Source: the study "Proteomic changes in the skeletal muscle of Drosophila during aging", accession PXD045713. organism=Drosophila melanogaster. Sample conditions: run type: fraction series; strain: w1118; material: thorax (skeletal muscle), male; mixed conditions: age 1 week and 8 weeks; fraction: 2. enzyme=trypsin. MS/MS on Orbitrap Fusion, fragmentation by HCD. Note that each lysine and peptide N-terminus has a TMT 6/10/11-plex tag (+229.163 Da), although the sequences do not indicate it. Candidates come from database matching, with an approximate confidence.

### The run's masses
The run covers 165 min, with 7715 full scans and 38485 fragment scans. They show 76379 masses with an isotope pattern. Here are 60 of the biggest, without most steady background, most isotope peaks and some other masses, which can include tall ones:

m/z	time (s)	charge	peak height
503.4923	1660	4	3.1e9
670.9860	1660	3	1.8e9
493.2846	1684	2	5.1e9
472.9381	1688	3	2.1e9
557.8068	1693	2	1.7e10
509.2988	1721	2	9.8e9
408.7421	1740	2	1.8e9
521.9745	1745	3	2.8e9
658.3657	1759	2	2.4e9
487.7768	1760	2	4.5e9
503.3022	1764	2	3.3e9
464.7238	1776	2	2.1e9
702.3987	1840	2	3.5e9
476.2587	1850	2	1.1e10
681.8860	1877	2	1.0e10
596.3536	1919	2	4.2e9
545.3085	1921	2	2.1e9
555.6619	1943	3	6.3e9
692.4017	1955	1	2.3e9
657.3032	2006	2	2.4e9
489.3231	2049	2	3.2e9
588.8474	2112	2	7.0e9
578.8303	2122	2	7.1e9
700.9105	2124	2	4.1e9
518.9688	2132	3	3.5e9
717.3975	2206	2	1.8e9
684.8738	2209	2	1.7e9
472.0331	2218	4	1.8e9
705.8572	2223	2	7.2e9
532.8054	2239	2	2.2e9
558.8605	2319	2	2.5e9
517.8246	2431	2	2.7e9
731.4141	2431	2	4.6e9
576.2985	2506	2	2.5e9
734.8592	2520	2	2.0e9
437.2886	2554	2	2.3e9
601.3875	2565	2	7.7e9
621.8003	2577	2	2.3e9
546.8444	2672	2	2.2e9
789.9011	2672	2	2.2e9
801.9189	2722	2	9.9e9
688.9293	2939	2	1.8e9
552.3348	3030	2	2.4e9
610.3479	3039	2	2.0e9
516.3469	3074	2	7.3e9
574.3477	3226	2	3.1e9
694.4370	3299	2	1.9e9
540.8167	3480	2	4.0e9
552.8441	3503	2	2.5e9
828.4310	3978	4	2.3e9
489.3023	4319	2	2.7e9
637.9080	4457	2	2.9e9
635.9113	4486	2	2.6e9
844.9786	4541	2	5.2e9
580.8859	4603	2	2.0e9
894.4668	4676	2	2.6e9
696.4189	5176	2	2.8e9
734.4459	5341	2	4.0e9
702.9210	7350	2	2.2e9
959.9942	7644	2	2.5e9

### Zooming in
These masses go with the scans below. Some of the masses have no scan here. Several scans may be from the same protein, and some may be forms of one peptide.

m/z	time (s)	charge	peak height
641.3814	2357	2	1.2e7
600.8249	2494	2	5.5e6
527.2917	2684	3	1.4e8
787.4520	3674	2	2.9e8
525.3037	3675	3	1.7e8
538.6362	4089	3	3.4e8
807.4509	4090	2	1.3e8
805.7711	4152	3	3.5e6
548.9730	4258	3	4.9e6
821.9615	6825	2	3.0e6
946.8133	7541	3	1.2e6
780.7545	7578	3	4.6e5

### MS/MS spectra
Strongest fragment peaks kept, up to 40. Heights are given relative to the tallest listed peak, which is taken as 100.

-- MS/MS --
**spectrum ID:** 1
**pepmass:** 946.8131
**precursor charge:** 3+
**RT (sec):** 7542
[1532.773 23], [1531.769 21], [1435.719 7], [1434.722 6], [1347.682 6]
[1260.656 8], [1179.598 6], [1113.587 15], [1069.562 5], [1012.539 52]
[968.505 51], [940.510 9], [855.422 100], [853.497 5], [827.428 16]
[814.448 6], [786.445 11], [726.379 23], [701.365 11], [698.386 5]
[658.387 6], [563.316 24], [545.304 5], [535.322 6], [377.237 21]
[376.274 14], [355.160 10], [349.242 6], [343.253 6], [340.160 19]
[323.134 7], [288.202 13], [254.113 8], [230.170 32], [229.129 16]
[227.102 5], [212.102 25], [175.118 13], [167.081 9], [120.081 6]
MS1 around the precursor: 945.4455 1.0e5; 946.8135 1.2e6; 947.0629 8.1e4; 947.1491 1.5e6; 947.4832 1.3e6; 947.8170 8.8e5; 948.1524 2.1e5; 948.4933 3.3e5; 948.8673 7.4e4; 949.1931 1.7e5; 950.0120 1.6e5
Possible sequences:
#1 FWYELPNQPSSFTPEQLQEIR	0.99
Peaks accounted for: 120.08 (Imm-F); 175.12 (y1); 212.10 (int(PN)); 227.10 (int(PE)); 230.17 (cleaved tag); 288.20 (y2); 340.16 (int(PNQ)); 349.24 (a1); 355.16 (int(PEQ)); 377.24 (b1); 535.32 (a2); 545.30 (y4); 563.32 (b2); 658.39 (y5); 698.39 (a3); 726.38 (b3); 786.45 (y6); 827.43 (a4); 855.42 (b4); 940.51 (a5); 968.51 (b5); 1012.54 (y8); 1113.59 (y9); 1179.60 (b7); 1260.66 (y10); 1347.68 (y11); 1434.72 (y12); 1435.72 (y12 13C); 1531.77 (y13); 1532.77 (y13 13C)

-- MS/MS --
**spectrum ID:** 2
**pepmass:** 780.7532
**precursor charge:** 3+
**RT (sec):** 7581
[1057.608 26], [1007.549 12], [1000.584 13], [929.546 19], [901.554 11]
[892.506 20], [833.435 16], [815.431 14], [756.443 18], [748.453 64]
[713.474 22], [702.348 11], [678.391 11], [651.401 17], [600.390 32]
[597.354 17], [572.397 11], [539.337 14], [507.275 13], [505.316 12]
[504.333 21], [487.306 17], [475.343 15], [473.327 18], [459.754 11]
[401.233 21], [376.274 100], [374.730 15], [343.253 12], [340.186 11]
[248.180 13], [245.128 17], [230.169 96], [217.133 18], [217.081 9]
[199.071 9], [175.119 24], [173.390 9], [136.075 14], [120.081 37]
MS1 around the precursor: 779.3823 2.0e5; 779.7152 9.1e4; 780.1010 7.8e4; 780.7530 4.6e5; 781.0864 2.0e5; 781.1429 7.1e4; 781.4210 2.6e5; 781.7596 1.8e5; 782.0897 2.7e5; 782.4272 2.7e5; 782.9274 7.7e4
Possible sequences:
#1 IGSLLSEAGFDEGSPFQK	0.99
Peaks accounted for: 120.08 (Imm-F); 199.07 (int(SE-H2O)); 217.08 (int(SE)); 217.13 (int(PF-CO)); 230.17 (cleaved tag); 245.13 (int(PF)); 343.25 (b1); 374.73 (y4^2+); 376.27 (y1); 487.31 (b3); 504.33 (y2); 572.40 (a4); 600.39 (b4); 651.40 (y3); 713.47 (b5); 748.45 (y4); 892.51 (y6); 901.55 (a7); 929.55 (b7); 1000.58 (b8); 1057.61 (b9)

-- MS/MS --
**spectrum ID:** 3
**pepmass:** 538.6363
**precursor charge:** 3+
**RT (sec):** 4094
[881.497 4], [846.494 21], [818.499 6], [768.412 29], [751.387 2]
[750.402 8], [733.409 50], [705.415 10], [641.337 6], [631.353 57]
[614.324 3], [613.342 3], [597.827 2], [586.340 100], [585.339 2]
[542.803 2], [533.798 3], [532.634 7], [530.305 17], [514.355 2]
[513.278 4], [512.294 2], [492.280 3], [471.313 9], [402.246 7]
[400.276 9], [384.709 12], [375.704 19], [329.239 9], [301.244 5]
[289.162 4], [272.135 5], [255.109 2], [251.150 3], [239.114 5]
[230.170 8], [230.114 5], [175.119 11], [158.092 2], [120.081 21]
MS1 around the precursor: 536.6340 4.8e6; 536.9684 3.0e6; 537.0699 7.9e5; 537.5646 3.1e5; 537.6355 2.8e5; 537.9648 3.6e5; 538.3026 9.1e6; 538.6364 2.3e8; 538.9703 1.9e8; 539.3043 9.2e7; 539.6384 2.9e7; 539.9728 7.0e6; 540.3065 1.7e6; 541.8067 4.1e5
Possible sequences:
#1 VAADFLHTQLNR	0.99
Peaks accounted for: 120.08 (Imm-F); 158.09 (y1-NH3); 175.12 (y1); 230.11 (int(TQ)); 230.17 (cleaved tag); 239.11 (int(HT)); 251.15 (int(LH)); 272.14 (y2-NH3); 289.16 (y2); 301.24 (a1); 329.24 (b1); 375.70 (y6-H2O^2+); 384.71 (y6^2+); 400.28 (b2); 402.25 (y3); 471.31 (b3); 492.28 (b7^2+); 512.29 (y4-H2O); 513.28 (y4-NH3); 530.31 (y4); 532.63 (p-H2O^3+); 533.80 (b8-H2O^2+); 542.80 (b8^2+); 586.34 (b4); 597.83 (b9-H2O^2+); 613.34 (y5-H2O); 614.32 (y5-NH3); 631.35 (y5); 705.42 (a5); 733.41 (b5); 750.40 (y6-H2O); 751.39 (y6-NH3); 768.41 (y6); 818.50 (a6); 846.49 (b6); 881.50 (y7)

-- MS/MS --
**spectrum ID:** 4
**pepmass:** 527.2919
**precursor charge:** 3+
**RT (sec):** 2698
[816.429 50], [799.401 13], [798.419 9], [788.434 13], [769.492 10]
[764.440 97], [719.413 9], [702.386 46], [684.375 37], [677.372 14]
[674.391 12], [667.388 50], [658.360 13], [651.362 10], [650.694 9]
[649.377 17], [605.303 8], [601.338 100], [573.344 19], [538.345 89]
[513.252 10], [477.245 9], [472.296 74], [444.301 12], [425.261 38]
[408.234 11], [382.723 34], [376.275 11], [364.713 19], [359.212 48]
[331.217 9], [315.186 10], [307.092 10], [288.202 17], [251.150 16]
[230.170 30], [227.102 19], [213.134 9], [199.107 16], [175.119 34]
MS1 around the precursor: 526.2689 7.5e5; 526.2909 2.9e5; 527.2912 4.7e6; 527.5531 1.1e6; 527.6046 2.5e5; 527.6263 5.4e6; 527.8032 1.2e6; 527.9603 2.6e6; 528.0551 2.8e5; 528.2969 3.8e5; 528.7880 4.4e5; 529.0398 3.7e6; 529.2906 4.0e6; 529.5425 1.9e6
Possible sequences:
#1 ELETNPELHIR	0.99
Peaks accounted for: 175.12 (y1); 199.11 (int(PE-CO)); 213.13 (y3^2+); 227.10 (int(PE)); 230.17 (cleaved tag); 251.15 (int(LH)); 288.20 (y2); 331.22 (a1); 359.21 (b1); 382.72 (y6^2+); 408.23 (y3-NH3); 425.26 (y3); 444.30 (a2); 472.30 (b2); 477.25 (int(PELH)); 538.35 (y4); 573.34 (a3); 601.34 (b3); 649.38 (y5-H2O); 667.39 (y5); 674.39 (a4); 684.38 (b4-H2O); 702.39 (b4); 764.44 (y6); 788.43 (a5); 798.42 (b5-H2O); 799.40 (b5-NH3); 816.43 (b5)

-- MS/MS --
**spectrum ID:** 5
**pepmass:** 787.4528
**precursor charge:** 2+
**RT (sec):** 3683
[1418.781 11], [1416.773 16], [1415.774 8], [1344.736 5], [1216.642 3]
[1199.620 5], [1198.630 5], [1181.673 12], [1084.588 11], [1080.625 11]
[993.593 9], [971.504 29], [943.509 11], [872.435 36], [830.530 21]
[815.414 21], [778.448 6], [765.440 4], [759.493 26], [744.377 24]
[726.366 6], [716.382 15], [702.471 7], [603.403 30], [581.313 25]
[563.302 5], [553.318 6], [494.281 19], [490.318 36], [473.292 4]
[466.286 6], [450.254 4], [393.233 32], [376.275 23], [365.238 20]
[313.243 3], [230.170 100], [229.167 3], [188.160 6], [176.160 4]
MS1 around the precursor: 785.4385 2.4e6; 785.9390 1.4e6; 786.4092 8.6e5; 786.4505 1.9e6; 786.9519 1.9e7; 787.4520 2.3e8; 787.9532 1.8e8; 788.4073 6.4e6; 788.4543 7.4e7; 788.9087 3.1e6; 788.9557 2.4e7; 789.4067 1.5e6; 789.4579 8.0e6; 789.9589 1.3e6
Possible sequences:
#1 YTSYAGVINK	0.99
Peaks accounted for: 230.17 (cleaved tag); 365.24 (a1); 376.28 (y1); 393.23 (b1); 466.29 (a2); 473.29 (y2-NH3); 490.32 (y2); 494.28 (b2); 553.32 (a3); 563.30 (b3-H2O); 581.31 (b3); 603.40 (y3); 702.47 (y4); 716.38 (a4); 726.37 (b4-H2O); 744.38 (b4); 759.49 (y5); 778.45 (p-H2O^2+); 815.41 (b5); 830.53 (y6); 872.44 (b6); 943.51 (a7); 971.50 (b7); 993.59 (y7); 1080.63 (y8); 1084.59 (b8); 1181.67 (y9); 1198.63 (b9)

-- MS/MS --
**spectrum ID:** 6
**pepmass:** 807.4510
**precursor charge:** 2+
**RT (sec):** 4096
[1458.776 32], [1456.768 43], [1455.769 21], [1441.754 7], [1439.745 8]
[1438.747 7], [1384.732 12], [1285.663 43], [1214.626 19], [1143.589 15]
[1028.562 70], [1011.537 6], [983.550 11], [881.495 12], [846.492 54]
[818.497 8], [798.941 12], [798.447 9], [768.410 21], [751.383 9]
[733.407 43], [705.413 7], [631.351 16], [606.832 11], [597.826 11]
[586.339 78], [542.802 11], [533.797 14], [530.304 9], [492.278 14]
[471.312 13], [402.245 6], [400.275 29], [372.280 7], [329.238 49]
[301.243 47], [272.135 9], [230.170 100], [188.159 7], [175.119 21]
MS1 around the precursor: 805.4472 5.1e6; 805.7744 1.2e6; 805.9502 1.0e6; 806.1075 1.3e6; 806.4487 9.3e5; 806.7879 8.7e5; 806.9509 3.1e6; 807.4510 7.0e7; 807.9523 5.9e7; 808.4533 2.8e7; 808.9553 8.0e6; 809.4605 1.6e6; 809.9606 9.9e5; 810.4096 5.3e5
The same neutral mass as scan 3, in a different charge state and at about the same time. The peaks in common include scan 3's b7^2+, b8^2+, y1, y3, y4, y5, y6 and y7.
Possible sequences:
#1 VAADFLHTQLNR	0.99
Peaks accounted for: 175.12 (y1); 230.17 (cleaved tag); 272.14 (y2-NH3); 301.24 (a1); 329.24 (b1); 372.28 (a2); 400.28 (b2); 402.25 (y3); 471.31 (b3); 492.28 (b7^2+); 530.30 (y4); 533.80 (b8-H2O^2+); 542.80 (b8^2+); 586.34 (b4); 597.83 (b9-H2O^2+); 606.83 (b9^2+); 631.35 (y5); 705.41 (a5); 733.41 (b5); 751.38 (y6-NH3); 768.41 (y6); 798.45 (p-H2O^2+); 798.94 (p-NH3^2+); 818.50 (a6); 846.49 (b6); 881.50 (y7); 983.55 (b7); 1011.54 (y8-NH3); 1028.56 (y8); 1143.59 (y9); 1214.63 (y10); 1285.66 (y11)

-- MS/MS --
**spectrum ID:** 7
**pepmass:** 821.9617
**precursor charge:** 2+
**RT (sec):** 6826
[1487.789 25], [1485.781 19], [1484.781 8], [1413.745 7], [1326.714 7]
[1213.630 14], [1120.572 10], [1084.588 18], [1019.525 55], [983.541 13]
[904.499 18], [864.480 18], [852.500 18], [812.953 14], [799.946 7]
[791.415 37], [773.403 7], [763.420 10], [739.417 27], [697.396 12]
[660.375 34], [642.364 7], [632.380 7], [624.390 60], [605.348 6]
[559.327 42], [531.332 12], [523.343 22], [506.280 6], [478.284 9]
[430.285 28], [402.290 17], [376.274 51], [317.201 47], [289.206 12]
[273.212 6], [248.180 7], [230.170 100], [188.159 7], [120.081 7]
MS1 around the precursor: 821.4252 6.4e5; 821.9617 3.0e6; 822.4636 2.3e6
Possible sequences:
#1 SIETMLDTFK	0.99
Peaks accounted for: 120.08 (Imm-F); 230.17 (cleaved tag); 289.21 (a1); 317.20 (b1); 376.27 (y1); 402.29 (a2); 430.29 (b2); 523.34 (y2); 531.33 (a3); 559.33 (b3); 624.39 (y3); 632.38 (a4); 642.36 (b4-H2O); 660.38 (b4); 739.42 (y4); 763.42 (a5); 773.40 (b5-H2O); 791.42 (b5); 812.95 (p-H2O^2+); 852.50 (y5); 904.50 (b6); 983.54 (y6); 1019.53 (b7); 1084.59 (y7); 1120.57 (b8); 1213.63 (y8); 1326.71 (y9)

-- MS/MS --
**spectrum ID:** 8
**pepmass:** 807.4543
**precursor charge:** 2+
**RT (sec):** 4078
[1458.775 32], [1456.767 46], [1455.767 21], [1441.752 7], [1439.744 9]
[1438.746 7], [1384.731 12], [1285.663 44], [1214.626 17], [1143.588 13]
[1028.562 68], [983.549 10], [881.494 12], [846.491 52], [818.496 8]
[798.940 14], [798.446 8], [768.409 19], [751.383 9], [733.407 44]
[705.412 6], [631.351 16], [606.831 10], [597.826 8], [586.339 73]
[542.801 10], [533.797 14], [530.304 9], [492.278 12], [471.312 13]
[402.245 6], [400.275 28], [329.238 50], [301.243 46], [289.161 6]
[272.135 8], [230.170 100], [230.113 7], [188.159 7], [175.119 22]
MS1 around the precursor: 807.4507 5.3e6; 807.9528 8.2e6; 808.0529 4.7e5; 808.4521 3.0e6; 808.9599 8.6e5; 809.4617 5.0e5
The same precursor as scan 6 and at about the same time. Recurring here: that scan's y4, y5, y6, y7, y8, y9, y10 and y11.
Possible sequences:
#1 VAADFLHTQLNR	0.99
Peaks accounted for: 175.12 (y1); 230.11 (int(TQ)); 230.17 (cleaved tag); 272.14 (y2-NH3); 289.16 (y2); 301.24 (a1); 329.24 (b1); 400.28 (b2); 402.25 (y3); 471.31 (b3); 492.28 (b7^2+); 530.30 (y4); 533.80 (b8-H2O^2+); 542.80 (b8^2+); 586.34 (b4); 597.83 (b9-H2O^2+); 606.83 (b9^2+); 631.35 (y5); 705.41 (a5); 733.41 (b5); 751.38 (y6-NH3); 768.41 (y6); 798.45 (p-H2O^2+); 798.94 (p-NH3^2+); 818.50 (a6); 846.49 (b6); 881.49 (y7); 983.55 (b7); 1028.56 (y8); 1143.59 (y9); 1214.63 (y10); 1285.66 (y11)

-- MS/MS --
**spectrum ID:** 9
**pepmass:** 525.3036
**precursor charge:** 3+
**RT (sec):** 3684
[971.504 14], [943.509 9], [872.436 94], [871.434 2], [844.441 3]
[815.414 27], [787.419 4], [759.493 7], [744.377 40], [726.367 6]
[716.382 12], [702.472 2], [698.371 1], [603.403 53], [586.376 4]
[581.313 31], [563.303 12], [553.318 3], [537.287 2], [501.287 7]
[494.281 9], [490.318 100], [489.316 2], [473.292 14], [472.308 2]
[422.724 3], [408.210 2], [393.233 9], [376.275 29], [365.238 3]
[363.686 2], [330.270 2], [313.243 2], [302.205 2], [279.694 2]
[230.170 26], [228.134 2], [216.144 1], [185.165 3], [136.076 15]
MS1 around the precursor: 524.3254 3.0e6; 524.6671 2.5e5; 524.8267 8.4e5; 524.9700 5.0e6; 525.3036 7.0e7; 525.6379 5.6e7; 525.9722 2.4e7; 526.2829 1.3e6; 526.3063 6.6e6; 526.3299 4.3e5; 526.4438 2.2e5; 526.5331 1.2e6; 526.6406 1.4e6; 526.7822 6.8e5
The same neutral mass as scan 5, in a different charge state and at about the same time. The peaks in common include scan 5's b5, b6, b7, y1, y2, y3, y4 and y5.
Possible sequences:
#1 YTSYAGVINK	0.99
Peaks accounted for: 136.08 (Imm-Y); 228.13 (int(IN)); 230.17 (cleaved tag); 302.21 (y3^2+); 365.24 (a1); 376.28 (y1); 393.23 (b1); 472.31 (y2-H2O); 473.29 (y2-NH3); 490.32 (y2); 494.28 (b2); 553.32 (a3); 563.30 (b3-H2O); 581.31 (b3); 586.38 (y3-NH3); 603.40 (y3); 702.47 (y4); 716.38 (a4); 726.37 (b4-H2O); 744.38 (b4); 759.49 (y5); 787.42 (a5); 815.41 (b5); 844.44 (a6); 872.44 (b6); 943.51 (a7); 971.50 (b7)

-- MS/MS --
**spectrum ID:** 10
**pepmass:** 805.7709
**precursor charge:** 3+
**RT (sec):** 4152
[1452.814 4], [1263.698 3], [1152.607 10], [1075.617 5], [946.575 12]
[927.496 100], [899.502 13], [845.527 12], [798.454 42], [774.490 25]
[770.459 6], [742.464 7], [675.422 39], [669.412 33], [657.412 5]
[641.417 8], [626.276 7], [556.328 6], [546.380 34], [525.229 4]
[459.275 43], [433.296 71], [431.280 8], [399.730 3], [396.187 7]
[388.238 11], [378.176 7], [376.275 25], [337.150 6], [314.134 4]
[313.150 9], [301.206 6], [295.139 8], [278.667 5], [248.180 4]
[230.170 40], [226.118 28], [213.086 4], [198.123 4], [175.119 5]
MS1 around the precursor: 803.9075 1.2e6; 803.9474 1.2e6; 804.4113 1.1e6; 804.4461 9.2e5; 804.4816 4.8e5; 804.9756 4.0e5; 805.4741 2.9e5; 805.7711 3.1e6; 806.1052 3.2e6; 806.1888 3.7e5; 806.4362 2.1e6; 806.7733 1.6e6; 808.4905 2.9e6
Possible sequences:
#1 ASAPIEEPQSTETAVELGK	0.99
Peaks accounted for: 198.12 (int(PQ-CO)); 226.12 (int(PQ)); 230.17 (cleaved tag); 295.14 (int(PQS-H2O)); 301.21 (b1); 313.15 (int(PQS)); 376.28 (y1); 388.24 (b2); 431.28 (a3); 433.30 (y2); 459.28 (b3); 546.38 (y3); 556.33 (b4); 641.42 (a5); 657.41 (y4-H2O); 669.41 (b5); 675.42 (y4); 770.46 (a6); 774.49 (y5); 798.45 (b6); 845.53 (y6); 899.50 (a7); 927.50 (b7); 946.58 (y7); 1075.62 (y8); 1152.61 (b9); 1263.70 (y10)

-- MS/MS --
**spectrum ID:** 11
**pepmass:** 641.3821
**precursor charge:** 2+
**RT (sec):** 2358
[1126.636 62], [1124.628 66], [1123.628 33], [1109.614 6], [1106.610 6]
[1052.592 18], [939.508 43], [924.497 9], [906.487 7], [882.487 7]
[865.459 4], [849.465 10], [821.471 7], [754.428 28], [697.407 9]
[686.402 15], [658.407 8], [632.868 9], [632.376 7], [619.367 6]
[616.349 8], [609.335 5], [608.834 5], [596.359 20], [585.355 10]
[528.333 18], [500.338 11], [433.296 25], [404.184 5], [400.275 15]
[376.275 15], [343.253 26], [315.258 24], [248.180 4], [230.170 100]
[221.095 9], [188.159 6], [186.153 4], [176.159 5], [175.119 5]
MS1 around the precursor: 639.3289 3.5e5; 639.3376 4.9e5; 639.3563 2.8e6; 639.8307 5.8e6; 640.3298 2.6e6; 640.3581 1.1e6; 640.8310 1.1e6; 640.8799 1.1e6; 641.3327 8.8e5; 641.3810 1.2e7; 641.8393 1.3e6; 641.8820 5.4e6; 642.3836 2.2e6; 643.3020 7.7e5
Possible sequences:
#1 LGQGTYGK	0.99
Peaks accounted for: 230.17 (cleaved tag); 315.26 (a1); 343.25 (b1); 376.28 (y1); 400.28 (b2); 433.30 (y2); 500.34 (a3); 528.33 (b3); 585.36 (b4); 596.36 (y3); 632.38 (p-H2O^2+); 632.87 (p-NH3^2+); 658.41 (a5); 686.40 (b5); 697.41 (y4); 754.43 (y5); 821.47 (a6); 849.47 (b6); 865.46 (y6-NH3); 882.49 (y6); 906.49 (b7); 939.51 (y7)

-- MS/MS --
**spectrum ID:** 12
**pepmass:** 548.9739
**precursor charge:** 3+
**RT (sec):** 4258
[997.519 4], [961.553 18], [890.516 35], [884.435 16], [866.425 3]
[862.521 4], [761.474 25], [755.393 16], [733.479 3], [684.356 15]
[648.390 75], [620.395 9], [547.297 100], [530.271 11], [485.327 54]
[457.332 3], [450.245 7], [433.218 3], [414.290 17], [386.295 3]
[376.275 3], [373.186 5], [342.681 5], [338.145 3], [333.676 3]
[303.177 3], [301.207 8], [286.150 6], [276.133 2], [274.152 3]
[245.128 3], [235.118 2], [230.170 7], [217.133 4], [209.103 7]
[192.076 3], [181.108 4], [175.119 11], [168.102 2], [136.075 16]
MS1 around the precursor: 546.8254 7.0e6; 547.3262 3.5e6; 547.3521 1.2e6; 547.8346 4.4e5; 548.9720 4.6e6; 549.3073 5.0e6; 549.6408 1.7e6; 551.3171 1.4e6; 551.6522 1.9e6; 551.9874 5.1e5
Possible sequences:
#1 ALAYIEAHPFQR	0.99
Peaks accounted for: 136.08 (Imm-Y); 175.12 (y1); 181.11 (int(AH-CO)); 209.10 (int(AH)); 217.13 (int(PF-CO)); 230.17 (cleaved tag); 235.12 (int(HP)); 245.13 (int(PF)); 274.15 (y4^2+); 276.13 (int(FQ)); 286.15 (y2-NH3); 301.21 (b1); 303.18 (y2); 338.15 (int(EAH)); 342.68 (y5^2+); 373.19 (int(PFQ)); 386.30 (a2); 414.29 (b2); 433.22 (y3-NH3); 450.25 (y3); 457.33 (a3); 485.33 (b3); 530.27 (y4-NH3); 547.30 (y4); 620.40 (a4); 648.39 (b4); 684.36 (y5); 733.48 (a5); 755.39 (y6); 761.47 (b5); 862.52 (a6); 866.43 (y7-H2O); 884.44 (y7); 890.52 (b6); 961.55 (b7); 997.52 (y8)

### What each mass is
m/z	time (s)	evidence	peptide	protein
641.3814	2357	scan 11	LGQGTYGK	Nuak
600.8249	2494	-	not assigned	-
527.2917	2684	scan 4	ELETNPELHIR	Gp93
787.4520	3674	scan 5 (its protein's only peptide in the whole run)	YTSYAGVINK	Phgdh (rests on one peptide)
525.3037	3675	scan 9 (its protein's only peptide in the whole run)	YTSYAGVINK	Phgdh (rests on one peptide)
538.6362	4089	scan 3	VAADFLHTQLNR	Got1
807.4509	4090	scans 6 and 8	VAADFLHTQLNR	Got1
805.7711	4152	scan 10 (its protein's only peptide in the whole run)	ASAPIEEPQSTETAVELGK	CG10341 (rests on one peptide)
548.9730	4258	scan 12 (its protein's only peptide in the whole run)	ALAYIEAHPFQR	IP05675p (Q4QPY2) (rests on one peptide)
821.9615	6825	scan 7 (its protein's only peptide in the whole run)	SIETMLDTFK	LUBEL (rests on one peptide)
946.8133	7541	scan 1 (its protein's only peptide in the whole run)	FWYELPNQPSSFTPEQLQEIR	cysu (rests on one peptide)
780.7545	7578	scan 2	IGSLLSEAGFDEGSPFQK	Nuak

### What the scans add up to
- Scans 2 and 11: 2 peptides of Nuak family kinase, isoform M (Nuak, A0A6H2EG35). These scans cover residues 76-83 and 1240-1257 of its 2803 residues.